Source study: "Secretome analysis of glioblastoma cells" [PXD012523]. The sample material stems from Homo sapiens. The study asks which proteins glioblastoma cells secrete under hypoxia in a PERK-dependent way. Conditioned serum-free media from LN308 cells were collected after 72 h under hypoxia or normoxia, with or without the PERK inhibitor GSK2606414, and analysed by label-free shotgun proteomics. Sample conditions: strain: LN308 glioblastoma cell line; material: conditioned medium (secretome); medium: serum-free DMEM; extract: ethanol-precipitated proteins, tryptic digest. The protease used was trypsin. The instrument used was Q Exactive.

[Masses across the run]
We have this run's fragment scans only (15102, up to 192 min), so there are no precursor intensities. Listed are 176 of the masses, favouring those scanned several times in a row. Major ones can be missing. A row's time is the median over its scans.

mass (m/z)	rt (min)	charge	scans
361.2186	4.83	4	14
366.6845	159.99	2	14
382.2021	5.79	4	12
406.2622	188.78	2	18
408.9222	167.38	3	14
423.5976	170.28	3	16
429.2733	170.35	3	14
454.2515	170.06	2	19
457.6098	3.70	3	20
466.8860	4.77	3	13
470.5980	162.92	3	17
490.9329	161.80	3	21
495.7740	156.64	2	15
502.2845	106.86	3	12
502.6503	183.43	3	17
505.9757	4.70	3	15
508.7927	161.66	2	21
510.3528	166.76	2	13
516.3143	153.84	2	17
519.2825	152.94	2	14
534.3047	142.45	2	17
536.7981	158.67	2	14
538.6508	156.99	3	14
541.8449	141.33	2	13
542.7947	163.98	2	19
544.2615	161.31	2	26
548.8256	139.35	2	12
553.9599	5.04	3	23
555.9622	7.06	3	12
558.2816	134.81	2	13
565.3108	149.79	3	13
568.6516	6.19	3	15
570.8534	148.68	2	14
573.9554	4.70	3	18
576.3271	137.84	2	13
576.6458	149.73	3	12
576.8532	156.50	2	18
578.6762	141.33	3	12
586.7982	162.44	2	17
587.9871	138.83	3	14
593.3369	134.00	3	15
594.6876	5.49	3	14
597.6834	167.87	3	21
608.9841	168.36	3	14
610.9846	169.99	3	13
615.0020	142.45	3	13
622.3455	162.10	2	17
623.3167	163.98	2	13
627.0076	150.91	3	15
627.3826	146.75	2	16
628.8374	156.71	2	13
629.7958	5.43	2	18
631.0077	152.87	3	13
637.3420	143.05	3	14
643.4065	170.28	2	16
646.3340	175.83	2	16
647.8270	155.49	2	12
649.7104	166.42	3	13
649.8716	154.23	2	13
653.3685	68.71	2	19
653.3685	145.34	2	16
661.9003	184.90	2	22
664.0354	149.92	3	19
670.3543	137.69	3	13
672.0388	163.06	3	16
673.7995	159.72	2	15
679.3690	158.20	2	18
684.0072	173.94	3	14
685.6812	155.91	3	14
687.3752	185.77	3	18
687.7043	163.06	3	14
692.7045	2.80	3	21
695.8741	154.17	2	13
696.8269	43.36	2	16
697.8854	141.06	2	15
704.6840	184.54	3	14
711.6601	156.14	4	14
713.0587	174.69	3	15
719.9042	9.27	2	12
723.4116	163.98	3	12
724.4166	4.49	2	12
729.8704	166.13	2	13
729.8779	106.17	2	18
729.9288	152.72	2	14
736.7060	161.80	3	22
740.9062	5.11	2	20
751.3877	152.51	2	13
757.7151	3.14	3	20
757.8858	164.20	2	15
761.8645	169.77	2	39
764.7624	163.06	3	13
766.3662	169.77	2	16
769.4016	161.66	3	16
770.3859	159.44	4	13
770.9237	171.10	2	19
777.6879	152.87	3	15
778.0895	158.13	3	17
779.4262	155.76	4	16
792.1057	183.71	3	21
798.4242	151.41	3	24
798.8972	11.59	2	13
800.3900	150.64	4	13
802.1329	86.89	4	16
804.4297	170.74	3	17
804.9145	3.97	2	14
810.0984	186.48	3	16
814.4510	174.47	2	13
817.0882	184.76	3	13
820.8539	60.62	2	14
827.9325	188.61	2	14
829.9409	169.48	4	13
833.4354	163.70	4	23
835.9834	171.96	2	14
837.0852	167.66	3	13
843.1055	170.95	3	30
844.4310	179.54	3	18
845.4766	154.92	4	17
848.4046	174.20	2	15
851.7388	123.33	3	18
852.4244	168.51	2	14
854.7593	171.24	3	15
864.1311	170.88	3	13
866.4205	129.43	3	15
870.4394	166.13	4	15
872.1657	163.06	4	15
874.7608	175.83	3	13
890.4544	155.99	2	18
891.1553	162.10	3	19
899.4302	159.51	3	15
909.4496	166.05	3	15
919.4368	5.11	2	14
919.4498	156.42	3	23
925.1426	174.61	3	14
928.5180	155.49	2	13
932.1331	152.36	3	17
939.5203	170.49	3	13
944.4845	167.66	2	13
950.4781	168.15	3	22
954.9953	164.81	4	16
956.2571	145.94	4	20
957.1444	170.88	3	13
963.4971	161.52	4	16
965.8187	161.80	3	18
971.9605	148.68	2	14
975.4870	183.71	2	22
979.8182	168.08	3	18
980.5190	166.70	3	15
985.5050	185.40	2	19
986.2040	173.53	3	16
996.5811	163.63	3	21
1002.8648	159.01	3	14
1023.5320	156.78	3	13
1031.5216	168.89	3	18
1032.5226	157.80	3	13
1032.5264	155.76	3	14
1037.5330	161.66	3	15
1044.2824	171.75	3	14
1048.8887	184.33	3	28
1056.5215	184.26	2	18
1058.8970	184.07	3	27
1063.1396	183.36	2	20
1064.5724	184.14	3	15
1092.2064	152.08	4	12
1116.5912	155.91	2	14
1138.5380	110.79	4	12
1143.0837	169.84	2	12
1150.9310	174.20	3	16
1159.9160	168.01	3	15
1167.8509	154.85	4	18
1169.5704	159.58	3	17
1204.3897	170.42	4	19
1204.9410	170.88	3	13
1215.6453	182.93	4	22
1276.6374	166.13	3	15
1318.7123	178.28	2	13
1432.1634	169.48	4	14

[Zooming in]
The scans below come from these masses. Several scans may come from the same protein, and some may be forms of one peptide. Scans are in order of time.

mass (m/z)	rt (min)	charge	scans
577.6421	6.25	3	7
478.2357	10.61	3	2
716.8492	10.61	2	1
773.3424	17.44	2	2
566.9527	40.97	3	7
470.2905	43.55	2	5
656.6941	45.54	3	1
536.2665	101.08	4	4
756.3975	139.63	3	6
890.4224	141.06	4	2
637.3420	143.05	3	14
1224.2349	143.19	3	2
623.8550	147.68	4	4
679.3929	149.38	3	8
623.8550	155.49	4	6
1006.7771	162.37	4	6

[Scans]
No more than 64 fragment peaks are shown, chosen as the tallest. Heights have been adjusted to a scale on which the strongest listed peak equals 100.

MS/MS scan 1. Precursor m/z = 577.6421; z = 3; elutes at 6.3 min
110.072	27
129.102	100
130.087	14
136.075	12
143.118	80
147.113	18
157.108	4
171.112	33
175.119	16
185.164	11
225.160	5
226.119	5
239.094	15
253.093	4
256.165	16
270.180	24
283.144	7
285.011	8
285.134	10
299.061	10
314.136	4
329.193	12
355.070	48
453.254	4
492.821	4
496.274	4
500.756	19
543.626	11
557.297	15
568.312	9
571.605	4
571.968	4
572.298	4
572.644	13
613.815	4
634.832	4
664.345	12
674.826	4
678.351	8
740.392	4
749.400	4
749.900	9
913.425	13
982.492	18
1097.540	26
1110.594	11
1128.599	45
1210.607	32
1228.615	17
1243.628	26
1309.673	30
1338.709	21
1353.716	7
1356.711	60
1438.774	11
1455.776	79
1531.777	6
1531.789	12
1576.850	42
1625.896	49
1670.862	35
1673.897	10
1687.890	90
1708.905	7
Ion assignments: 147.113 (y1) | 674.826 (y11^2) | 1673.897 (y14) | 171.112 (b2) | 270.180 (b3) | 749.400 (b7) | 557.297 (b10^2) | 129.102 (y1-H2O) | 130.087 (y1-NH3) | 143.118 (a2) | 571.968 (precursor-NH3^3) | 110.072 (H immonium) | 572.298 (precursor-NH3^3 iso1)
Peptide call: GLVLDH[Carbamidomethyl]GARHPDMKK
Posterior probability: 0.35
Close rivals: GLVLDHGARH[Carbamidomethyl]PDMKK (confidence 0.20); GLVLDHGARHPDMK[Carbamidomethyl]K (confidence 0.05); GLVLDHGARHPDM[Carbamidomethyl]KK (confidence 0.05); another sequence or form (confidence 0.35)

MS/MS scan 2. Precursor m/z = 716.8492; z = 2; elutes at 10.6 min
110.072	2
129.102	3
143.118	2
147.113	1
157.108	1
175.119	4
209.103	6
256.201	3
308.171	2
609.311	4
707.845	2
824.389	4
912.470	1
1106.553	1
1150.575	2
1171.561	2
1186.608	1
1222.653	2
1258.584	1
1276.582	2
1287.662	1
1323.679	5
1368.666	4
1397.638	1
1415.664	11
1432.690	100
Ion assignments: 175.119 (y1) | 824.389 (y8) | 1276.582 (y12) | 609.311 (b5) | 1258.584 (b12) | 157.108 (y1-H2O) | 707.845 (precursor-H2O^2) | 1432.690 (precursor) | 110.072 (H immonium)
Peptide call: RIHSDTFASGGER
Posterior probability: 0.90

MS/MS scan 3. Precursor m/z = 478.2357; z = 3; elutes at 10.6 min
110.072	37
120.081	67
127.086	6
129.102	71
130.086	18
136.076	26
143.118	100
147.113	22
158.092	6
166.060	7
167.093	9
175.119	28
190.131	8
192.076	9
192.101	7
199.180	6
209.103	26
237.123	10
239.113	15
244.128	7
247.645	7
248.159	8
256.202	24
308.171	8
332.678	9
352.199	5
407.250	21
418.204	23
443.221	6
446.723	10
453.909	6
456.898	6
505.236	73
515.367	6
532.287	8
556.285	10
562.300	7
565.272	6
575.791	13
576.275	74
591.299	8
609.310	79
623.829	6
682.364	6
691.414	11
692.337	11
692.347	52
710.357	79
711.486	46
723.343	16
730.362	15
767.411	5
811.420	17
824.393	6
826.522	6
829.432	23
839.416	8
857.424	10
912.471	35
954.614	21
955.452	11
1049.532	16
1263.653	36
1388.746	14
Same neutral mass as scan 2, in a different charge state and at about the same time. Shared peaks include scan 2's b5, y1 and y8.
Ion assignments: 175.119 (y1) | 418.204 (y4) | 505.236 (y5) | 576.275 (y6) | 723.343 (y7) | 824.393 (y8) | 407.250 (b3) | 247.645 (b4^2) | 609.310 (b5) | 710.357 (b6) | 857.424 (b7) | 565.272 (b11^2) | 158.092 (y1-NH3) | 127.086 (b2-NH3^2) | 591.299 (b5-H2O) | 692.347 (b6-H2O) | 839.416 (b7-H2O) | 682.364 (a6) | 829.432 (a7) | 110.072 (H immonium) | 120.081 (F immonium)
Peptide call: RIHSDTFASGGER
Posterior probability: 0.99

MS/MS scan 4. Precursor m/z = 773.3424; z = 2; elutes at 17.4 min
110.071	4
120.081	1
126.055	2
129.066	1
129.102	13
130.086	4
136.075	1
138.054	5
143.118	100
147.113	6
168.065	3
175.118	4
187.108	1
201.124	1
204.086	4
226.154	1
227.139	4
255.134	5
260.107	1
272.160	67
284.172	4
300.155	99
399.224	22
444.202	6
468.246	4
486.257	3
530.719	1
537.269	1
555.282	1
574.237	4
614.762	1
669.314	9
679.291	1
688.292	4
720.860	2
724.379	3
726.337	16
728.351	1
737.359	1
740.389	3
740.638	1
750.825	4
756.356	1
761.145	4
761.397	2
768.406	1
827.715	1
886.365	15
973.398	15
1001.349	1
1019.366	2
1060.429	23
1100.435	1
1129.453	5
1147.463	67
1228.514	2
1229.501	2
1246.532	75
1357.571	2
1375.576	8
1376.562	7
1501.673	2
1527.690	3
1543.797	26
Ion assignments: 147.113 (y1) | 284.172 (y2) | 444.202 (y3) | 669.314 (y5) | 726.337 (y6) | 886.365 (y7) | 973.398 (y8) | 1060.429 (y9) | 530.719 (y9^2) | 1147.463 (y10) | 574.237 (y10^2) | 1246.532 (y11) | 1375.576 (y12) | 688.292 (y12^2) | 300.155 (b2) | 399.224 (b3) | 486.257 (b4) | 129.102 (y1-H2O) | 130.086 (y1-NH3) | 1129.453 (y10-H2O) | 1228.514 (y11-H2O) | 1229.501 (y11-NH3) | 614.762 (y11-H2O^2) | 1357.571 (y12-H2O) | 679.291 (y12-H2O^2) | 468.246 (b4-H2O) | 555.282 (b5-H2O) | 143.118 (a1) | 272.160 (a2) | 187.108 (int VS) | 110.071 (H immonium)
Peptide call: [Carbamidomethyl]-LEVSSSC[Carbamidomethyl]GPQC[Carbamidomethyl]HK
Posterior probability: 0.75
Close rivals: another sequence or form (confidence 0.25)

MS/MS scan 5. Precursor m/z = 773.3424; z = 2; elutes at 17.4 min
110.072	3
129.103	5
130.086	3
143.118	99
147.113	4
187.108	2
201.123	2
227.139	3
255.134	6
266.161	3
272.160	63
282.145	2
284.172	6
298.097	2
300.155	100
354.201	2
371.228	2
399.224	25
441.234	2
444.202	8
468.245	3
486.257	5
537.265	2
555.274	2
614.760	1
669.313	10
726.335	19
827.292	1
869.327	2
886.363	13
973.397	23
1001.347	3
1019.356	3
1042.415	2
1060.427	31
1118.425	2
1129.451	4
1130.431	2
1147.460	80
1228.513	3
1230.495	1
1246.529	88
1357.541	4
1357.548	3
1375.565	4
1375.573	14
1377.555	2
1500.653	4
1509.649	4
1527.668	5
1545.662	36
Ion assignments: 147.113 (y1) | 284.172 (y2) | 444.202 (y3) | 669.313 (y5) | 726.335 (y6) | 886.363 (y7) | 973.397 (y8) | 1060.427 (y9) | 1147.460 (y10) | 1246.529 (y11) | 1375.573 (y12) | 300.155 (b2) | 399.224 (b3) | 486.257 (b4) | 129.103 (y1-H2O) | 130.086 (y1-NH3) | 266.161 (y2-H2O) | 1042.415 (y9-H2O) | 1129.451 (y10-H2O) | 1130.431 (y10-NH3) | 1228.513 (y11-H2O) | 614.760 (y11-H2O^2) | 282.145 (b2-H2O) | 468.245 (b4-H2O) | 555.274 (b5-H2O) | 143.118 (a1) | 272.160 (a2) | 371.228 (a3) | 187.108 (int VS) | 298.097 (int C[Carbamidomethyl]H) | 110.072 (H immonium)
Peptide call: [Carbamidomethyl]-LEVSSSC[Carbamidomethyl]GPQC[Carbamidomethyl]HK
Posterior probability: 0.85
Close rivals: another sequence or form (confidence 0.15)

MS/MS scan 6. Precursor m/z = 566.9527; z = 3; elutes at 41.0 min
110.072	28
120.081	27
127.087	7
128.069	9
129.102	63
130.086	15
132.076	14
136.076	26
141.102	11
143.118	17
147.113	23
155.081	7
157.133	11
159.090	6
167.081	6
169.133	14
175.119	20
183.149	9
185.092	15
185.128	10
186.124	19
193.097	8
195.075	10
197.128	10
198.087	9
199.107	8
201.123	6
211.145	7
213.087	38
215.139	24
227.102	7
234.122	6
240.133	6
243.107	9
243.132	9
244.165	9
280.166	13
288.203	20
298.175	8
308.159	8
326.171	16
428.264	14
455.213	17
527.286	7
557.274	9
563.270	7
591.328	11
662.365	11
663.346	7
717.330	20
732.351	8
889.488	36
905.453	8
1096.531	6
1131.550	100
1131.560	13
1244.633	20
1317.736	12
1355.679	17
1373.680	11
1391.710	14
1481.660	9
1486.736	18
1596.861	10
Ion assignments: 147.113 (y1) | 905.453 (y7) | 1131.550 (y9) | 1244.633 (y10) | 1373.680 (y11) | 213.087 (b2) | 326.171 (b3) | 455.213 (b4) | 129.102 (y1-H2O) | 130.086 (y1-NH3) | 557.274 (y9-H2O^2) | 1355.679 (y11-H2O) | 195.075 (b2-H2O) | 308.159 (b3-H2O) | 128.069 (a1) | 185.092 (a2) | 298.175 (a3)
Peptide call: [Delta:H(2)C(2)]-EGLELPEDEEEKKK
Posterior probability: 0.40
Close rivals: another sequence or form (confidence 0.60)

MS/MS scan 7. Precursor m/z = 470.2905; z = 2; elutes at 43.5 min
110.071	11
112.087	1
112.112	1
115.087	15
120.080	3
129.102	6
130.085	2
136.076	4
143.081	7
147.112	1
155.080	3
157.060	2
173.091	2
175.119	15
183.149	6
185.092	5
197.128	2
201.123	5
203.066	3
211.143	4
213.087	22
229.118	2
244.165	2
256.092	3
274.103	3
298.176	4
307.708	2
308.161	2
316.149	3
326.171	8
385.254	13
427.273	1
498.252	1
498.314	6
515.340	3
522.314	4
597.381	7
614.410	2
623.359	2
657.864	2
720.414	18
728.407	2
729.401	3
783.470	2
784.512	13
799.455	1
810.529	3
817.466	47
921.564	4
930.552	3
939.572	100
Ion assignments: 175.119 (y1) | 515.340 (y4) | 614.410 (y5) | 307.708 (y5^2) | 784.512 (y7) | 213.087 (b2) | 326.171 (b3) | 427.273 (y3-NH3) | 498.314 (y4-NH3) | 597.381 (y5-NH3) | 308.161 (b3-H2O) | 185.092 (a2) | 298.176 (a3) | 939.572 (precursor) | 112.087 (R-NH3 immonium)
Peptide call: [Delta:H(2)C(2)]-EGIVALRR
Posterior probability: 0.85
Close rivals: another sequence or form (confidence 0.15)

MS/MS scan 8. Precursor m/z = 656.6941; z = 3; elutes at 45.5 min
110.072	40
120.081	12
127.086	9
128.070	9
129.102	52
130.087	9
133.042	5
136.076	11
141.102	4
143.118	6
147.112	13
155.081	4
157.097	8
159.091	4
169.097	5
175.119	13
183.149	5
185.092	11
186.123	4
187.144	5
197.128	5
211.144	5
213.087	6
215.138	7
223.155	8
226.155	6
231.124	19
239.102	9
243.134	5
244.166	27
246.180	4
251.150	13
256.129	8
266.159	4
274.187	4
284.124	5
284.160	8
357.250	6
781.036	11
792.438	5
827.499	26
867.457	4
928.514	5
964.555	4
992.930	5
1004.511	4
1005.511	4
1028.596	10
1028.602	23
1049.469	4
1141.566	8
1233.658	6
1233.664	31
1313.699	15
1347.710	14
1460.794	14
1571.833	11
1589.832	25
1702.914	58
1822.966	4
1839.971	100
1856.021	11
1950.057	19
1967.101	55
Ion assignments: 175.119 (y1) | 827.499 (y7) | 964.555 (y8) | 1233.658 (y10) | 1347.710 (y11) | 1460.794 (y12) | 1589.832 (y13) | 1702.914 (y14) | 1839.971 (y15) | 266.159 (b2) | 1004.511 (b8) | 1141.566 (b9) | 186.123 (y3-H2O^2) | 1571.833 (y13-H2O) | 1822.966 (y15-NH3) | 110.072 (H immonium) | 1005.511 (b8 iso1)
Peptide call: KHLEINPD[Carbamidomethyl]HPIVETLR
Posterior probability: 0.55
Close rivals: KHLEINPDH[Carbamidomethyl]PIVETLR (confidence 0.10); KHLE[Carbamidomethyl]INPDHPIVETLR (confidence 0.05); another sequence or form (confidence 0.30)

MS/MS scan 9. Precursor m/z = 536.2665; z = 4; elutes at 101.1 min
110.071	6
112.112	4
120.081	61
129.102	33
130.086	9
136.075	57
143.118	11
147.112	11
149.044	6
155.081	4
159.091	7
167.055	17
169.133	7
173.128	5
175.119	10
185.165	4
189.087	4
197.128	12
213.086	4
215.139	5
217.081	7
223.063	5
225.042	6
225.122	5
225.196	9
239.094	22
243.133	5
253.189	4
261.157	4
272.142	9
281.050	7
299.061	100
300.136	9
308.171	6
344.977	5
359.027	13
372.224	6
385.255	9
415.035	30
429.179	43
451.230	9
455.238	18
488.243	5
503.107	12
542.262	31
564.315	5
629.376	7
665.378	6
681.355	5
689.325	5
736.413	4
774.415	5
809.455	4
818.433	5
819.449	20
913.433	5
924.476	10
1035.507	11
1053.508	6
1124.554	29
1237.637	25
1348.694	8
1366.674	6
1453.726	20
Ion assignments: 147.112 (y1) | 681.355 (y5) | 809.455 (y6) | 924.476 (y7) | 1053.508 (y8) | 1124.554 (y9) | 1237.637 (y10) | 1366.674 (y11) | 300.136 (b2) | 429.179 (b3) | 542.262 (b4) | 689.325 (b5) | 129.102 (y1-H2O) | 130.086 (y1-NH3) | 1035.507 (y8-H2O) | 272.142 (a2) | 189.087 (int SE-CO) | 215.139 (int LE-CO) | 217.081 (int SE) | 225.122 (int LE-H2O) | 243.133 (int LE) | 261.157 (int LF) | 120.081 (F immonium) | 136.075 (Y immonium)
Peptide call: [Delta:H(2)C(2)]-C[Carbamidomethyl]LELFSELAEDKENYKK
Posterior probability: 0.90

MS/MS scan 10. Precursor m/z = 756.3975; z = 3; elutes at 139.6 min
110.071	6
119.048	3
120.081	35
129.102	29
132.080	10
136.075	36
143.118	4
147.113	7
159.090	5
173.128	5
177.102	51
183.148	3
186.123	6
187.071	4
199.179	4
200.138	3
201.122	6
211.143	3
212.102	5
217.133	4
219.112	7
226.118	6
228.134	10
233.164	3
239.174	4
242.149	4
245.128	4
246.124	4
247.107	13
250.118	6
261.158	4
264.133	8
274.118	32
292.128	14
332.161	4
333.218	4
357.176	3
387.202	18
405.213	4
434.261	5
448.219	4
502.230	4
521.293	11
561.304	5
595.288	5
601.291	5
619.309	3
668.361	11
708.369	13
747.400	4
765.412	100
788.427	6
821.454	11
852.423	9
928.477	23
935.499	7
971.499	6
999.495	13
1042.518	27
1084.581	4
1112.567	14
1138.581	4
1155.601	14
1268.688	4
Ion assignments: 147.113 (y1) | 434.261 (y4) | 521.293 (y5) | 668.361 (y6) | 765.412 (y7) | 928.477 (y8) | 1042.518 (y9) | 1155.601 (y10) | 1268.688 (y11) | 292.128 (b2) | 405.213 (b3) | 852.423 (b7) | 999.495 (b8) | 1112.567 (b9) | 129.102 (y1-H2O) | 747.400 (y7-H2O) | 1138.581 (y10-NH3) | 274.118 (b2-H2O) | 387.202 (b3-H2O) | 177.102 (a1) | 264.133 (a2) | 971.499 (a8) | 1084.581 (a9) | 173.128 (int SI-CO) | 186.123 (int GK) | 200.138 (int LN-CO) | 201.122 (int SI) | 217.133 (int PF-CO) | 228.134 (int LN) | 233.164 (int IF-CO) | 245.128 (int PF) | 261.158 (int IF) | 332.161 (int PFS) | 448.219 (int FGKD) | 619.309 (int PFSTSV) | 120.081 (F immonium) | 136.075 (Y immonium)
Peptide call: [Carbamidomethyl]-FSIFGKDFLLNYPFSTSVK
Posterior probability: 0.70
Close rivals: another sequence or form (confidence 0.30)

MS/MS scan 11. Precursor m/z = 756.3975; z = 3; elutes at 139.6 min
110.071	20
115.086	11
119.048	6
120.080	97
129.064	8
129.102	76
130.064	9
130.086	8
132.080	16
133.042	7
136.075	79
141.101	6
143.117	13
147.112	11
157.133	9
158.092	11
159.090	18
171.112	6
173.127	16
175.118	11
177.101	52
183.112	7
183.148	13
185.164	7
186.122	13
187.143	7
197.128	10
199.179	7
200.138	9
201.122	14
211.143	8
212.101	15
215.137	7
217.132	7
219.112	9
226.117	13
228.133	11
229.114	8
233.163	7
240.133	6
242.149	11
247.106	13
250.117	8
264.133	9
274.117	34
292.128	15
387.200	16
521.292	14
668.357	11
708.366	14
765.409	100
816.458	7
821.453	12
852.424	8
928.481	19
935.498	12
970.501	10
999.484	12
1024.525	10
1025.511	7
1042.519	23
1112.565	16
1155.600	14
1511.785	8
Ion assignments: 147.112 (y1) | 521.292 (y5) | 668.357 (y6) | 765.409 (y7) | 928.481 (y8) | 1042.519 (y9) | 1155.600 (y10) | 708.366 (y12^2) | 292.128 (b2) | 852.424 (b7) | 999.484 (b8) | 1112.565 (b9) | 129.102 (y1-H2O) | 130.086 (y1-NH3) | 274.117 (b2-H2O) | 387.200 (b3-H2O) | 177.101 (a1) | 264.133 (a2) | 173.127 (int SI-CO) | 183.112 (int SI-H2O) | 186.122 (int GK) | 200.138 (int LN-CO) | 201.122 (int SI) | 228.133 (int LN) | 120.080 (F immonium) | 136.075 (Y immonium)
Peptide call: [Carbamidomethyl]-FSIFGKDFLLNYPFSTSVK
Posterior probability: 0.70
Close rivals: another sequence or form (confidence 0.30)

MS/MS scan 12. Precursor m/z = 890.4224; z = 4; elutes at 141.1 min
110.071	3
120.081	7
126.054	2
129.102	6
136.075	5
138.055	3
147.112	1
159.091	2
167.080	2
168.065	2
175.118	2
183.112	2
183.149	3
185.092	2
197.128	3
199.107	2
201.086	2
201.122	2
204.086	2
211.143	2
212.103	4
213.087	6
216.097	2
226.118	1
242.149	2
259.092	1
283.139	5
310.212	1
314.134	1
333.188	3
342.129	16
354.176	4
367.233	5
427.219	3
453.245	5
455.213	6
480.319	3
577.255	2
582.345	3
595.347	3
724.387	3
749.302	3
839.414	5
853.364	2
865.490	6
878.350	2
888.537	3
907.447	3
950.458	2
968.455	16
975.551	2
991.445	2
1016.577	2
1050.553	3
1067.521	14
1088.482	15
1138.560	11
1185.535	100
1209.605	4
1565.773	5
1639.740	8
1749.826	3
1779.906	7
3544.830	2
Ion assignments: 175.118 (y1) | 333.188 (y3) | 577.255 (y5) | 749.302 (y7) | 878.350 (y8) | 1088.482 (y10) | 1185.535 (y11) | 1639.740 (y15) | 197.128 (b2) | 310.212 (b3) | 367.233 (b4) | 480.319 (b5) | 595.347 (b6) | 724.387 (b7) | 839.414 (b8) | 968.455 (b9) | 1067.521 (b10) | 1138.560 (b11) | 1209.605 (b12) | 1749.826 (b17) | 216.097 (y4-NH3^2) | 183.149 (int IP-CO) | 185.092 (int PD-CO) | 201.086 (int AE) | 211.143 (int IP) | 212.103 (int PN) | 213.087 (int PD) | 242.149 (int VAA) | 259.092 (int EE) | 283.139 (int PNA) | 342.129 (int PDE) | 354.176 (int PNAA) | 453.245 (int PNAAV) | 455.213 (int PDEI)
Peptide call: [Delta:H(2)C(2)]-LGLGIDEDEVAAEEPNAAVPDEIPPLEGDEDASR
Posterior probability: 0.90

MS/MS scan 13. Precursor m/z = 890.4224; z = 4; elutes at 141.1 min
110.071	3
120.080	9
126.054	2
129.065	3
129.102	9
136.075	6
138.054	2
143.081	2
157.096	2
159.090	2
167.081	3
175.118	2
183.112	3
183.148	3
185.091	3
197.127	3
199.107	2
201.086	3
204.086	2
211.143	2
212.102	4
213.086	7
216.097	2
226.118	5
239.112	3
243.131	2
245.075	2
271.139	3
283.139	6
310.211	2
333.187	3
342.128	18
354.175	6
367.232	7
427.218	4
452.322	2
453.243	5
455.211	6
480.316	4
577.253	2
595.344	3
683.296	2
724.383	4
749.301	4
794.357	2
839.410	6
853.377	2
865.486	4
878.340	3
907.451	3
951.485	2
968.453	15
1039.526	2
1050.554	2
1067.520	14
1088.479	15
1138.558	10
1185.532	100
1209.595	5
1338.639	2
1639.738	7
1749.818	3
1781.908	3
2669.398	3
The same precursor as scan 12 and at about the same time. Shared peaks include scan 12's y1, y3, y5, y7, y8, y10, y11 and y15.
Ion assignments: 175.118 (y1) | 333.187 (y3) | 577.253 (y5) | 749.301 (y7) | 878.340 (y8) | 1088.479 (y10) | 1185.532 (y11) | 1639.738 (y15) | 197.127 (b2) | 310.211 (b3) | 367.232 (b4) | 480.316 (b5) | 595.344 (b6) | 724.383 (b7) | 839.410 (b8) | 968.453 (b9) | 1067.520 (b10) | 1138.558 (b11) | 1209.595 (b12) | 1338.639 (b13) | 1749.818 (b17) | 216.097 (y4-NH3^2) | 452.322 (a5) | 1039.526 (a10) | 143.081 (int AA) | 183.148 (int IP-CO) | 185.091 (int PD-CO) | 201.086 (int AE) | 211.143 (int IP) | 212.102 (int PN) | 213.086 (int PD) | 243.131 (int EI) | 245.075 (int DE) | 283.139 (int PNA) | 342.128 (int PDE) | 354.175 (int PNAA) | 453.243 (int PNAAV) | 455.211 (int PDEI)
Peptide call: [Delta:H(2)C(2)]-LGLGIDEDEVAAEEPNAAVPDEIPPLEGDEDASR
Posterior probability: 0.90

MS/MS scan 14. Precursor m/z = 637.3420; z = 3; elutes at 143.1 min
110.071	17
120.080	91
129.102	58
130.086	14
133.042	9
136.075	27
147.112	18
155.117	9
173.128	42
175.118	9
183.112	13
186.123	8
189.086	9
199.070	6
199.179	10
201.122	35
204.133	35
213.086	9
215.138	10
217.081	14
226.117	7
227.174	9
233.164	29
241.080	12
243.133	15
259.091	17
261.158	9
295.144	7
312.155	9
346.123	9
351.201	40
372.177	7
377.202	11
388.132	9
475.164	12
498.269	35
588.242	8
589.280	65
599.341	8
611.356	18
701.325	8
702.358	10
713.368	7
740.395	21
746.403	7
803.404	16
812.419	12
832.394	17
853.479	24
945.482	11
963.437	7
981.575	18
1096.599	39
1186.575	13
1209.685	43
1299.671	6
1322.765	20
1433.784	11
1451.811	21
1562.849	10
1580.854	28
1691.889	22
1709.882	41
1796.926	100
Ion assignments: 147.112 (y1) | 204.133 (y2) | 351.201 (y3) | 498.269 (y4) | 611.356 (y5) | 740.395 (y6) | 853.479 (y7) | 981.575 (y8) | 1096.599 (y9) | 1209.685 (y10) | 1322.765 (y11) | 1451.811 (y12) | 1580.854 (y13) | 1709.882 (y14) | 1796.926 (y15) | 201.122 (b2) | 701.325 (b6) | 1299.671 (b11) | 129.102 (y1-H2O) | 130.086 (y1-NH3) | 186.123 (y2-H2O) | 1562.849 (y13-H2O) | 1691.889 (y14-H2O) | 183.112 (b2-H2O) | 312.155 (b3-H2O) | 173.128 (a2) | 189.086 (int SE-CO) | 199.070 (int SE-H2O) | 199.179 (int LL-CO) | 215.138 (int EL-CO) | 217.081 (int SE) | 227.174 (int LL) | 233.164 (int IF-CO) | 241.080 (int EE-H2O) | 243.133 (int EL) | 259.091 (int EE) | 261.158 (int IF) | 295.144 (int FF) | 346.123 (int SEE) | 372.177 (int EEL) | 388.132 (int EEE) | 475.164 (int SEEE) | 120.080 (F immonium)
Peptide call: LSEEELLDKLEIFFGK
Posterior probability: 0.99

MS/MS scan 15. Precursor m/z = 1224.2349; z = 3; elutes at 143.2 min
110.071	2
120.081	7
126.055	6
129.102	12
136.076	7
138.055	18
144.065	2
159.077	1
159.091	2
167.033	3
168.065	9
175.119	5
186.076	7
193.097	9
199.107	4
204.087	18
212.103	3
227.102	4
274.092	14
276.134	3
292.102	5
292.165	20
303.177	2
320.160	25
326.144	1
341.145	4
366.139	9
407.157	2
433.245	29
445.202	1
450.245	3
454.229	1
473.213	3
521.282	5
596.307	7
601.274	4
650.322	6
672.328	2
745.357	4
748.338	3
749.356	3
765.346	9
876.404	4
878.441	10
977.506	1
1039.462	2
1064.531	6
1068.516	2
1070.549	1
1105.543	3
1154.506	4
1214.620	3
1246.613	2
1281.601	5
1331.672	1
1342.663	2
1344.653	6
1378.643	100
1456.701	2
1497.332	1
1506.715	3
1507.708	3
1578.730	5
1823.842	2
Ion assignments: 175.119 (y1) | 303.177 (y2) | 450.245 (y3) | 521.282 (y4) | 650.322 (y5) | 765.346 (y6) | 878.441 (y7) | 977.506 (y8) | 1064.531 (y9) | 1281.601 (y11) | 1378.643 (y12) | 1506.715 (y13) | 320.160 (b2) | 433.245 (b3) | 596.307 (b4) | 1068.516 (b8) | 193.097 (a1) | 292.165 (a2) | 159.077 (int SA) | 212.103 (int PN) | 276.134 (int FQ) | 326.144 (int PNN) | 407.157 (int QYD) | 473.213 (int PNNF) | 601.274 (int PNNFQ) | 748.338 (int PNNFQF) | 120.081 (F immonium) | 136.076 (Y immonium) | 1507.708 (y13 iso1)
Peptide call: [Carbamidomethyl]-YVLYPNNFQFQYDVSSAAQPGC[Carbamidomethyl]SVLDEAFQR
Posterior probability: 0.75
Close rivals: another sequence or form (confidence 0.25)

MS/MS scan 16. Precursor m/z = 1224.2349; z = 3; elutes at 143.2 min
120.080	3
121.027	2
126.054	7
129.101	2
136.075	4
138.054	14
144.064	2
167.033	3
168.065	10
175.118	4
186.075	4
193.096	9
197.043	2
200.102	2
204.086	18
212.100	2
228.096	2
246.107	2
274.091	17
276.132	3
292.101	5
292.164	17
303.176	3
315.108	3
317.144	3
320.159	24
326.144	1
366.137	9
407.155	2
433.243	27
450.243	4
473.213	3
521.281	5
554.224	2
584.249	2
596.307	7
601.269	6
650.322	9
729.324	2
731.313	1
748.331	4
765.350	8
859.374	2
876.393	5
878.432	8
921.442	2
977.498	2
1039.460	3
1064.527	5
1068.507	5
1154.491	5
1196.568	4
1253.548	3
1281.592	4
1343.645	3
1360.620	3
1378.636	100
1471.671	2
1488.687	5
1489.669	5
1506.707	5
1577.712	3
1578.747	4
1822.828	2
Ion assignments: 175.118 (y1) | 303.176 (y2) | 450.243 (y3) | 521.281 (y4) | 650.322 (y5) | 765.350 (y6) | 878.432 (y7) | 977.498 (y8) | 1064.527 (y9) | 1281.592 (y11) | 1378.636 (y12) | 1506.707 (y13) | 1822.828 (y17) | 1489.669 (y26^2) | 320.159 (b2) | 433.243 (b3) | 596.307 (b4) | 921.442 (b7) | 1068.507 (b8) | 1196.568 (b9) | 1343.645 (b10) | 1360.620 (y12-H2O) | 1488.687 (y13-H2O) | 193.096 (a1) | 292.164 (a2) | 200.102 (int AQ) | 212.100 (int PN) | 228.096 (int SSA-H2O) | 246.107 (int SSA) | 276.132 (int FQ) | 315.108 (int PGC[Carbamidomethyl]) | 317.144 (int SSAA) | 326.144 (int PNN) | 407.155 (int QYD) | 473.213 (int PNNF) | 554.224 (int FQYD) | 601.269 (int PNNFQ) | 120.080 (F immonium) | 136.075 (Y immonium)
Peptide call: [Carbamidomethyl]-YVLYPNNFQFQYDVSSAAQPGC[Carbamidomethyl]SVLDEAFQR
Posterior probability: 0.75
Close rivals: another sequence or form (confidence 0.25)

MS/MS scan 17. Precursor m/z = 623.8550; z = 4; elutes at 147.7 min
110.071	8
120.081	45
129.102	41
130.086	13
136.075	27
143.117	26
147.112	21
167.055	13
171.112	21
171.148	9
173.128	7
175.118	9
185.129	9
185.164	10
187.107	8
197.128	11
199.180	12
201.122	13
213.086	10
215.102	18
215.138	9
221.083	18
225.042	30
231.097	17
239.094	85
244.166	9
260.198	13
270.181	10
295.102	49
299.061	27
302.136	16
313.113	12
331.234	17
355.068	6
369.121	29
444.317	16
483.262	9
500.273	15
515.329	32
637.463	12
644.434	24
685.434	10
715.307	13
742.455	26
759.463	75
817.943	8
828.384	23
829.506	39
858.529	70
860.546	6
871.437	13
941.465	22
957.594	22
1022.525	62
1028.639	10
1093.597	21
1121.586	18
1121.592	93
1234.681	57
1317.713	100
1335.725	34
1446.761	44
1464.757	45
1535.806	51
Ion assignments: 147.112 (y1) | 260.198 (y2) | 331.234 (y3) | 444.317 (y4) | 644.434 (y6) | 759.463 (y7) | 858.529 (y8) | 957.594 (y9) | 1028.639 (y10) | 1022.525 (b9) | 1121.592 (b10) | 1234.681 (b11) | 1335.725 (b12) | 1464.757 (b13) | 1535.806 (b14) | 817.943 (b15^2) | 129.102 (y1-H2O) | 130.086 (y1-NH3) | 1317.713 (b12-H2O) | 1446.761 (b13-H2O) | 1093.597 (a10) | 143.117 (int AV-CO) | 171.112 (int AV) | 173.128 (int SI-CO) | 185.129 (int LA) | 187.107 (int DV-CO) | 197.128 (int LT-H2O) | 201.122 (int SI) | 213.086 (int TE-H2O) | 215.102 (int DV) | 215.138 (int LT) | 231.097 (int TE) | 270.181 (int AVV) | 302.136 (int TEA) | 110.071 (H immonium)
Peptide call: TKVH[Carbamidomethyl]AELADVLTEAVVDSILAIK
Posterior probability: 0.40
Close rivals: TK[Carbamidomethyl]VHAELADVLTEAVVDSILAIK (confidence 0.10); [Carbamidomethyl]-TKVHAELADVLTEAVVDSILAIK (confidence 0.10); another sequence or form (confidence 0.40)

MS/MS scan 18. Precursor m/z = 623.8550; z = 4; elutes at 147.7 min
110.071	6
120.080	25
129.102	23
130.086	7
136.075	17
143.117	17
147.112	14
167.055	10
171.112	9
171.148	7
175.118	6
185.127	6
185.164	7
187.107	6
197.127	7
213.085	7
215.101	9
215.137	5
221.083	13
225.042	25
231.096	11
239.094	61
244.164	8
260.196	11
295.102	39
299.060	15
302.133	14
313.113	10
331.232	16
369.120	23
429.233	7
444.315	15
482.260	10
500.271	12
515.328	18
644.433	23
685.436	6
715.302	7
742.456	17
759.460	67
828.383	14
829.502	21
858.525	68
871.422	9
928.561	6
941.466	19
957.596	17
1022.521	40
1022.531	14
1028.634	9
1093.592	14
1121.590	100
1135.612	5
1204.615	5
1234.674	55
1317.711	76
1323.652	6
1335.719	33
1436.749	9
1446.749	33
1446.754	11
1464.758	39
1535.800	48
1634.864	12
Ion assignments: 147.112 (y1) | 260.196 (y2) | 331.232 (y3) | 444.315 (y4) | 644.433 (y6) | 759.460 (y7) | 858.525 (y8) | 957.596 (y9) | 1028.634 (y10) | 1022.531 (b9) | 1121.590 (b10) | 1234.674 (b11) | 1335.719 (b12) | 1464.758 (b13) | 1535.800 (b14) | 1634.864 (b15) | 129.102 (y1-H2O) | 130.086 (y1-NH3) | 1317.711 (b12-H2O) | 1446.754 (b13-H2O) | 1093.592 (a10) | 143.117 (int AV-CO) | 171.112 (int AV) | 185.127 (int LA) | 187.107 (int DV-CO) | 197.127 (int LT-H2O) | 213.085 (int TE-H2O) | 215.101 (int DV) | 215.137 (int LT) | 231.096 (int TE) | 302.133 (int TEA) | 429.233 (int DVLT) | 110.071 (H immonium)
Peptide call: TKVH[Carbamidomethyl]AELADVLTEAVVDSILAIK
Posterior probability: 0.35
Close rivals: [Carbamidomethyl]-TKVHAELADVLTEAVVDSILAIK (confidence 0.15); TK[Carbamidomethyl]VHAELADVLTEAVVDSILAIK (confidence 0.10); another sequence or form (confidence 0.40)

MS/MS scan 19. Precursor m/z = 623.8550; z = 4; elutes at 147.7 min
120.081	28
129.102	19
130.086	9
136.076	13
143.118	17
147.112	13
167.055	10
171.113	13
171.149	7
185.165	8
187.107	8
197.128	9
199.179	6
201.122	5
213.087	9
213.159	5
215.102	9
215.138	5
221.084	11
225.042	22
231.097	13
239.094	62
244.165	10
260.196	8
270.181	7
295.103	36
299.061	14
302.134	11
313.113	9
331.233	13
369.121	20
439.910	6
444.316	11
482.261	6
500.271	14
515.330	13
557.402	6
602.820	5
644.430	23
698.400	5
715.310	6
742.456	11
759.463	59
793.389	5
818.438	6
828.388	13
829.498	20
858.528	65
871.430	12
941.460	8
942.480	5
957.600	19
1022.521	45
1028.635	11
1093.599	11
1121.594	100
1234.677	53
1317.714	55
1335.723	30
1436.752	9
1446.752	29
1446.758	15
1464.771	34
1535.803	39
Ion assignments: 147.112 (y1) | 260.196 (y2) | 331.233 (y3) | 444.316 (y4) | 557.402 (y5) | 644.430 (y6) | 759.463 (y7) | 858.528 (y8) | 957.600 (y9) | 1028.635 (y10) | 1022.521 (b9) | 1121.594 (b10) | 1234.677 (b11) | 1335.723 (b12) | 1464.771 (b13) | 1535.803 (b14) | 129.102 (y1-H2O) | 130.086 (y1-NH3) | 1317.714 (b12-H2O) | 1446.758 (b13-H2O) | 1093.599 (a10) | 143.118 (int AV-CO) | 171.113 (int AV) | 185.165 (int VL-CO) | 187.107 (int DV-CO) | 197.128 (int LT-H2O) | 201.122 (int SI) | 213.087 (int TE-H2O) | 213.159 (int VL) | 215.102 (int DV) | 215.138 (int LT) | 231.097 (int TE) | 270.181 (int AVV) | 302.134 (int TEA)
Peptide call: TKVH[Carbamidomethyl]AELADVLTEAVVDSILAIK
Posterior probability: 0.35
Close rivals: [Carbamidomethyl]-TKVHAELADVLTEAVVDSILAIK (confidence 0.20); TK[Carbamidomethyl]VHAELADVLTEAVVDSILAIK (confidence 0.10); another sequence or form (confidence 0.35)

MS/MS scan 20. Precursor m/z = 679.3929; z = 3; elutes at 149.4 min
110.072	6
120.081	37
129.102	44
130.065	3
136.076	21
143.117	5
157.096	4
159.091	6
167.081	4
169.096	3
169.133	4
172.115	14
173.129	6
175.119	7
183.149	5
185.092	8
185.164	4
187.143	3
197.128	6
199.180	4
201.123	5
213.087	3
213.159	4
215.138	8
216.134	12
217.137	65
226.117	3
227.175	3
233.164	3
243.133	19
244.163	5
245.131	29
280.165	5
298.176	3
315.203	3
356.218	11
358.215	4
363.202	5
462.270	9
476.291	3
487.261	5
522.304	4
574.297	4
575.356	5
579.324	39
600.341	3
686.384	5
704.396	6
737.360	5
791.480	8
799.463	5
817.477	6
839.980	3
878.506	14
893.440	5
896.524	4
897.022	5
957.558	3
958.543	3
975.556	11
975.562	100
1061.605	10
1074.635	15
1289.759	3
Ion assignments: 175.119 (y1) | 522.304 (y4) | 579.324 (y5) | 791.480 (y7) | 878.506 (y8) | 975.562 (y9) | 1074.635 (y10) | 1289.759 (y12) | 839.980 (y15^2) | 896.524 (y16^2) | 245.131 (b2) | 358.215 (b3) | 487.261 (b4) | 600.341 (b5) | 1061.605 (b9) | 957.558 (y9-H2O) | 958.543 (y9-NH3) | 217.137 (a2) | 129.102 (int VG-CO) | 157.096 (int VG) | 167.081 (int PS-H2O) | 169.133 (int VP-CO) | 173.129 (int SL-CO) | 185.092 (int PS) | 185.164 (int LV-CO) | 197.128 (int VP) | 199.180 (int IL-CO) | 201.123 (int SL) | 213.159 (int LV) | 215.138 (int LE-CO) | 216.134 (int SK) | 227.175 (int IL) | 243.133 (int LE) | 280.165 (int PSL-H2O) | 298.176 (int PSL) | 315.203 (int SKV) | 356.218 (int ILE) | 363.202 (int FSK) | 462.270 (int FSKV) | 120.081 (F immonium) | 897.022 (y16^2 iso1)
Peptide call: MILELFSKVPSLVGSFIR
Posterior probability: 0.99

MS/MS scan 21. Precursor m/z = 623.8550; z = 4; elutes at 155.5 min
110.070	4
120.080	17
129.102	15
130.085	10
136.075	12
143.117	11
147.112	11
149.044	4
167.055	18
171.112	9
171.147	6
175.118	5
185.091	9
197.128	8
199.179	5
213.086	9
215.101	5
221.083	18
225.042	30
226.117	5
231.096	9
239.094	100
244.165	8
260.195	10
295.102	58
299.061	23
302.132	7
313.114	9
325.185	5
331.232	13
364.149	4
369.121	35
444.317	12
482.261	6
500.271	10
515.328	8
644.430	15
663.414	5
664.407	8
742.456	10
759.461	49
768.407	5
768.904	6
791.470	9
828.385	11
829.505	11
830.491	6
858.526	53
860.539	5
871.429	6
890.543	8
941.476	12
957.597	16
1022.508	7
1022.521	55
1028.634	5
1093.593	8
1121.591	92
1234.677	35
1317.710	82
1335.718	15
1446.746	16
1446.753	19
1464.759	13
Ion assignments: 147.112 (y1) | 260.195 (y2) | 331.232 (y3) | 444.317 (y4) | 644.430 (y6) | 759.461 (y7) | 858.526 (y8) | 957.597 (y9) | 1028.634 (y10) | 1022.521 (b9) | 1121.591 (b10) | 1234.677 (b11) | 1335.718 (b12) | 1464.759 (b13) | 768.407 (b14^2) | 129.102 (y1-H2O) | 130.085 (y1-NH3) | 1317.710 (b12-H2O) | 1446.753 (b13-H2O) | 1093.593 (a10) | 143.117 (int AV-CO) | 171.112 (int AV) | 213.086 (int TE-H2O) | 215.101 (int DV) | 231.096 (int TE) | 302.132 (int TEA) | 110.070 (H immonium) | 768.904 (b14^2 iso1)
Peptide call: TKVH[Carbamidomethyl]AELADVLTEAVVDSILAIK
Posterior probability: 0.40
Close rivals: TK[Carbamidomethyl]VHAELADVLTEAVVDSILAIK (confidence 0.10); [Carbamidomethyl]-TKVHAELADVLTEAVVDSILAIK (confidence 0.05); another sequence or form (confidence 0.45)

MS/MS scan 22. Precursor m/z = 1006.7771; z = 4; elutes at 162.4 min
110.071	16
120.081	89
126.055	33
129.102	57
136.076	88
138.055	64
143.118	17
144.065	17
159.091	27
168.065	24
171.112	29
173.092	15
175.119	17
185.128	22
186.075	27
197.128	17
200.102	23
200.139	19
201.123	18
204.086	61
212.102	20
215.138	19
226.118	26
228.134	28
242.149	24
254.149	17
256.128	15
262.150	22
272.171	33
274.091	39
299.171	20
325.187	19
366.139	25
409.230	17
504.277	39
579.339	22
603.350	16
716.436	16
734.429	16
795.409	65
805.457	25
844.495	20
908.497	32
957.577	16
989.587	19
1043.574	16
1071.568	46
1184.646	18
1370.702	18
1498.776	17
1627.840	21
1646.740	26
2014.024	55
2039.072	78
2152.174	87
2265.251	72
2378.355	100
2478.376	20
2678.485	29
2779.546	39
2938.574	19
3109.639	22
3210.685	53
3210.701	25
Ion assignments: 175.119 (y1) | 272.171 (y2) | 409.230 (y3) | 579.339 (y5) | 795.409 (y7) | 908.497 (y8) | 1071.568 (y9) | 1184.646 (y10) | 1370.702 (y12) | 1498.776 (y13) | 2039.072 (y18) | 2152.174 (y19) | 2265.251 (y20) | 2378.355 (y21) | 2678.485 (y24) | 2779.546 (y25) | 3109.639 (y29) | 3210.701 (y30) | 171.112 (b2) | 1646.740 (b17) | 254.149 (b3-H2O) | 325.187 (b4-H2O) | 143.118 (a2) | 173.092 (int AT) | 197.128 (int IT-H2O) | 200.102 (int AQ) | 201.123 (int IS) | 215.138 (int IT) | 110.071 (H immonium) | 136.076 (Y immonium)
Peptide call: VATAQDDITGDGTTSNVLIIGELLKQADLYISEGLHPR
Posterior probability: 0.99

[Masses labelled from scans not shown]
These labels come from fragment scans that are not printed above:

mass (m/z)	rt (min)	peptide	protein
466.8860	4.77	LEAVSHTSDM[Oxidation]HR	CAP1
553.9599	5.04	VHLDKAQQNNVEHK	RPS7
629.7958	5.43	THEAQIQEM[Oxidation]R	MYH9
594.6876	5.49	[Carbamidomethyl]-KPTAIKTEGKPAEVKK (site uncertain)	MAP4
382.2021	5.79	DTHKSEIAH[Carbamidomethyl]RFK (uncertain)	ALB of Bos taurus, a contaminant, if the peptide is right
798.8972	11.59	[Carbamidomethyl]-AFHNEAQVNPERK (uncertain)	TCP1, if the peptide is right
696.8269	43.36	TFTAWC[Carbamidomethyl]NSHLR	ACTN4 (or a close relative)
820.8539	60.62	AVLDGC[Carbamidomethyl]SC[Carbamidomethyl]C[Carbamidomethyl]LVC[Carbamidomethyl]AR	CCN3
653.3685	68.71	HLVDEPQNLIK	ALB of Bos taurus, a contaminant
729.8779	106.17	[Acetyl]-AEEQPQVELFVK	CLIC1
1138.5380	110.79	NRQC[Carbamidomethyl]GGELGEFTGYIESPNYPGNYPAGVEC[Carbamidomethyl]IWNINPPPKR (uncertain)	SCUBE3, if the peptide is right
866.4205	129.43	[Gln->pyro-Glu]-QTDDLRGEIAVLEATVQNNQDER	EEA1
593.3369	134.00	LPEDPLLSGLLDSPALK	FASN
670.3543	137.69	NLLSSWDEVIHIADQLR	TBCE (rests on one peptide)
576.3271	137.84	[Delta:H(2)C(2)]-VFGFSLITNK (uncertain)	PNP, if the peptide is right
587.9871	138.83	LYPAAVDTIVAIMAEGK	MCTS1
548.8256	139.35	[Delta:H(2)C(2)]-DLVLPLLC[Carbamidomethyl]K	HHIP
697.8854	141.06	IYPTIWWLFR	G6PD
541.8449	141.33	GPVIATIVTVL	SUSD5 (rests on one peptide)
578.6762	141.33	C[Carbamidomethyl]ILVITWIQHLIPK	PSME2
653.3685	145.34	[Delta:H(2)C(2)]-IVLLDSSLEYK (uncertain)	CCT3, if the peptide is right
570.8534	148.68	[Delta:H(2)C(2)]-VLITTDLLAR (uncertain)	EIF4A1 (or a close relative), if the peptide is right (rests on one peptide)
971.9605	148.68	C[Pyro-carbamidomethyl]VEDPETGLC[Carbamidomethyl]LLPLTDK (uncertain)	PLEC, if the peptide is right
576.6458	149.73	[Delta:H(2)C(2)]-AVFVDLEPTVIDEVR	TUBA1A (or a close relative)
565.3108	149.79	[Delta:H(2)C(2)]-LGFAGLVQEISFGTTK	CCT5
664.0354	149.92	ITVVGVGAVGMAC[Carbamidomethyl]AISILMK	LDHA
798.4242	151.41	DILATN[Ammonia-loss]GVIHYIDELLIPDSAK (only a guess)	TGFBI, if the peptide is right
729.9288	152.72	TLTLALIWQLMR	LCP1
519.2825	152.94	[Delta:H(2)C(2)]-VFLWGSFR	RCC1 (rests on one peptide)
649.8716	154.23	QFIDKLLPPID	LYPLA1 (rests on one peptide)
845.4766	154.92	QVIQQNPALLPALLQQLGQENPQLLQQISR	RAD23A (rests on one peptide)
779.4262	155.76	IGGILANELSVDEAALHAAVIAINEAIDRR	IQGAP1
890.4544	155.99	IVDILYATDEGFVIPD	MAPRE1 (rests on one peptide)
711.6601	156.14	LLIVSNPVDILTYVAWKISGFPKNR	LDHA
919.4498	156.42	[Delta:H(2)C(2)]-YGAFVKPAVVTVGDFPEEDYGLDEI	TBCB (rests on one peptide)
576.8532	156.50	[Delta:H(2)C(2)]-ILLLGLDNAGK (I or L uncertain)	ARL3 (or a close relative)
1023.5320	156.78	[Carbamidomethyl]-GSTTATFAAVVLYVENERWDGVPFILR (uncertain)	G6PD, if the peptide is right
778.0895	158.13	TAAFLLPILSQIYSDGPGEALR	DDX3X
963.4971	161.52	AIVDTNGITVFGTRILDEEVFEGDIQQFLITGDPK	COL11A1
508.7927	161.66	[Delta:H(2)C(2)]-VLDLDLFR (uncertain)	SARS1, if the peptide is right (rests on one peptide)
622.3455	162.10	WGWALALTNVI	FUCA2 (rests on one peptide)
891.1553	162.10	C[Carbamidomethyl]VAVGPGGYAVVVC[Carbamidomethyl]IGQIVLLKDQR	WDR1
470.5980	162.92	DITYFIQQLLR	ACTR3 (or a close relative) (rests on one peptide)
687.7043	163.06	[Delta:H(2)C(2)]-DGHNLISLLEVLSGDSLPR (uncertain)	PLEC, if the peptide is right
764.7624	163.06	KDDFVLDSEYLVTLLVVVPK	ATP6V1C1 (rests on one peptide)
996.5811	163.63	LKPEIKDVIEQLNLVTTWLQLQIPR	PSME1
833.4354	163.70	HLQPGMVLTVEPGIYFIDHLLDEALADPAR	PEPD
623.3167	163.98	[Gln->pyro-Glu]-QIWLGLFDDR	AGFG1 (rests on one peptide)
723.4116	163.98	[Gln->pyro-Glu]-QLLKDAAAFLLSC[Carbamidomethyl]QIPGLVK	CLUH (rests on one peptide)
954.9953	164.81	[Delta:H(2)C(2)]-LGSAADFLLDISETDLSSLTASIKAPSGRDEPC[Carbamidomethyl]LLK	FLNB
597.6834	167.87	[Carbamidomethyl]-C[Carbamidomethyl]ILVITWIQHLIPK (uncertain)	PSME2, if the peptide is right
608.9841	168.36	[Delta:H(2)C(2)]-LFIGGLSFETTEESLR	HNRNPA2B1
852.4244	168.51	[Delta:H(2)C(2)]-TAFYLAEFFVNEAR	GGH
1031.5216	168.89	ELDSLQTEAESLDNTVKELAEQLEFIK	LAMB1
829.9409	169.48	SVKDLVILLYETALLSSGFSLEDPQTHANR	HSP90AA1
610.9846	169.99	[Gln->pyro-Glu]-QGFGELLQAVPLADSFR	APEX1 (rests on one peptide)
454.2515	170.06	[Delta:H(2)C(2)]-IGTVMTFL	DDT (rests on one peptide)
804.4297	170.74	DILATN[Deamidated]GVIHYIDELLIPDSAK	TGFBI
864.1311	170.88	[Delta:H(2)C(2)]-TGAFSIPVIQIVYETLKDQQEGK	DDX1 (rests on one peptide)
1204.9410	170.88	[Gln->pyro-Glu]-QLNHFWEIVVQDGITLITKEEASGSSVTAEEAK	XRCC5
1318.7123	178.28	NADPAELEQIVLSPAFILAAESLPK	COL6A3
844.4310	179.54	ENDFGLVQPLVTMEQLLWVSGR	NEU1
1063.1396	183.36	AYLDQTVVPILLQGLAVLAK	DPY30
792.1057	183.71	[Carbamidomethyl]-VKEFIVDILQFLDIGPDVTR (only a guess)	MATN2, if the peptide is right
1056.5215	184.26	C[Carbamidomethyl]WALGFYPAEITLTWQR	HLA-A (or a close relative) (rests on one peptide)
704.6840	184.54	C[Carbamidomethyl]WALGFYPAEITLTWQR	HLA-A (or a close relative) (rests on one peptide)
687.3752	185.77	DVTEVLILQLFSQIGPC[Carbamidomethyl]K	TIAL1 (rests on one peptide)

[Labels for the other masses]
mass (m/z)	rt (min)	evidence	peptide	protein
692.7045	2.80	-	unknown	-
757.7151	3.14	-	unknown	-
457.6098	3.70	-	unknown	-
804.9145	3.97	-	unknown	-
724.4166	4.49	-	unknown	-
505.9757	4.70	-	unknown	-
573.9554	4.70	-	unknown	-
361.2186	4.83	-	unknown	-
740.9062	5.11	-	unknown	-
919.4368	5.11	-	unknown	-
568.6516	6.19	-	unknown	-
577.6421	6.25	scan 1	GLVLDH[Carbamidomethyl]GARHPDMKK (only a guess)	CCT6A (or a close relative), if the peptide is right
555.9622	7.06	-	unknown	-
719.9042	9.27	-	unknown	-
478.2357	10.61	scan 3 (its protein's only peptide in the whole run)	RIHSDTFASGGER	TAB1 (rests on one peptide)
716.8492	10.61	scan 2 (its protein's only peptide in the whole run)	RIHSDTFASGGER	TAB1 (rests on one peptide)
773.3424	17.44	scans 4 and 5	[Carbamidomethyl]-LEVSSSC[Carbamidomethyl]GPQC[Carbamidomethyl]HK	PRSS23
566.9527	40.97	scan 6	[Delta:H(2)C(2)]-EGLELPEDEEEKKK (only a guess)	HSP90AB1 (or a close relative), if the peptide is right
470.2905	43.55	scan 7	[Delta:H(2)C(2)]-EGIVALRR	CCT6A
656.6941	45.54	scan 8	KHLEINPD[Carbamidomethyl]HPIVETLR (uncertain)	HSP90AB1, if the peptide is right
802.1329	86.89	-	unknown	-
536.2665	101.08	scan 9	[Delta:H(2)C(2)]-C[Carbamidomethyl]LELFSELAEDKENYKK	HSP90AB1
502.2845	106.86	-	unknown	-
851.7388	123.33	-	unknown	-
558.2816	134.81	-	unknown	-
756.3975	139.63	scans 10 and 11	[Carbamidomethyl]-FSIFGKDFLLNYPFSTSVK (uncertain)	PRSS23, if the peptide is right
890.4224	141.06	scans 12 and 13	[Delta:H(2)C(2)]-LGLGIDEDEVAAEEPNAAVPDEIPPLEGDEDASR	HSP90AB1
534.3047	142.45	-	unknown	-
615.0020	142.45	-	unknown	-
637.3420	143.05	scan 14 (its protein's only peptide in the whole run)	LSEEELLDKLEIFFGK	IFI35 (rests on one peptide)
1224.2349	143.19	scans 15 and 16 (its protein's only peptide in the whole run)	[Carbamidomethyl]-YVLYPNNFQFQYDVSSAAQPGC[Carbamidomethyl]SVLDEAFQR (uncertain)	HEXA, if the peptide is right (rests on one peptide)
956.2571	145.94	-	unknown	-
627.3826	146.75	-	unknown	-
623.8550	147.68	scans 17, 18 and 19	TKVH[Carbamidomethyl]AELADVLTEAVVDSILAIK (only a guess)	CCT6A, if the peptide is right
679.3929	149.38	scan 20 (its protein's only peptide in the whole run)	MILELFSKVPSLVGSFIR	GSTO1 (rests on one peptide)
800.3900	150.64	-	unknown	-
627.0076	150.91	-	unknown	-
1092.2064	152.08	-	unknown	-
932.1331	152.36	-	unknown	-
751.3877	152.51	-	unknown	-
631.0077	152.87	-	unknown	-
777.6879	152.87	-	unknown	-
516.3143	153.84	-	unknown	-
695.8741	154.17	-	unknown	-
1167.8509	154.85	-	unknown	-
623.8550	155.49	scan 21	TKVH[Carbamidomethyl]AELADVLTEAVVDSILAIK (only a guess)	CCT6A, if the peptide is right
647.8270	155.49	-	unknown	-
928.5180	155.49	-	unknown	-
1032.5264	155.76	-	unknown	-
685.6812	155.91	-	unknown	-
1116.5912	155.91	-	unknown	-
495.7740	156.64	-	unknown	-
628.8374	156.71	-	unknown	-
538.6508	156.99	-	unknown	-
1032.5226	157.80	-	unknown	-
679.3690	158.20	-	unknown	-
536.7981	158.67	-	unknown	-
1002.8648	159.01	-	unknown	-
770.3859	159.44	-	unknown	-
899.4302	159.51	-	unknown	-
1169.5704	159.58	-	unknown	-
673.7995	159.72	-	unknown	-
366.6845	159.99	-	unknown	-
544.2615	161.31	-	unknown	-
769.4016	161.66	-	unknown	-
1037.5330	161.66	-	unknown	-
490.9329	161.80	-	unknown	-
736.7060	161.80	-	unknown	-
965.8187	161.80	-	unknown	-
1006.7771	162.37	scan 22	VATAQDDITGDGTTSNVLIIGELLKQADLYISEGLHPR	CCT6A
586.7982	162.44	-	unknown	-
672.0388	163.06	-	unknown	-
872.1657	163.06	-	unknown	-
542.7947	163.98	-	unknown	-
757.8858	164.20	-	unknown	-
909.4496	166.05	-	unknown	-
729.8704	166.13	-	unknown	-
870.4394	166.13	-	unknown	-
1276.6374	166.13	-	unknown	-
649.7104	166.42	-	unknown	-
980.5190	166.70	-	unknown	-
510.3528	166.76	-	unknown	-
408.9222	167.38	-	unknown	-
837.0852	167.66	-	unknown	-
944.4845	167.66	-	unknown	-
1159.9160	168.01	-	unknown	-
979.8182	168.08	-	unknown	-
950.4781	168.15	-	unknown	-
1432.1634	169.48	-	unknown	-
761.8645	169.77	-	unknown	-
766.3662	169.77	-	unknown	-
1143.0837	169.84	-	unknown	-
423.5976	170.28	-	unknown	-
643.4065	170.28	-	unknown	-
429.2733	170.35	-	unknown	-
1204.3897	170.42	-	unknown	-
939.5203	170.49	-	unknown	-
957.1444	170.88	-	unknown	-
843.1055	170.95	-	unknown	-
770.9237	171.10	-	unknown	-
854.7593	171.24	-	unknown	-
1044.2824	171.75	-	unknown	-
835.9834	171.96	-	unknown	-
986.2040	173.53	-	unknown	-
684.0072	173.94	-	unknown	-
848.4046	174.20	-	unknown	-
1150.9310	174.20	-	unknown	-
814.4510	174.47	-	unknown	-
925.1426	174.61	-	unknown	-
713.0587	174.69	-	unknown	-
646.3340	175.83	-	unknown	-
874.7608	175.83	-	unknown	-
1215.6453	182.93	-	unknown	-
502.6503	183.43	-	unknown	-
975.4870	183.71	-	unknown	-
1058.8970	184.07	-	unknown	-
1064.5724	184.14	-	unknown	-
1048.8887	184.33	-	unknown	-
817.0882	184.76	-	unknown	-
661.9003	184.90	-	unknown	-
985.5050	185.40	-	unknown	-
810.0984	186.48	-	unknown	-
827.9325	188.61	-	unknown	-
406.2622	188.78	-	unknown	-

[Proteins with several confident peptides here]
- Scans 7 and 22: 2 peptides of T-complex protein 1 subunit zeta (CCT6A, P40227). These scans cover residues 80-117 and 308-315 of its 531 residues. Scans 1, 17, 18, 19 and 21 may belong here too.
- Scans 9, 12 and 13: 2 peptides of Heat shock protein HSP 90-beta (HSP90AB1, P08238). These scans cover residues 412-428 and 686-719 of its 724 residues. Scans 6 and 8 may belong here too.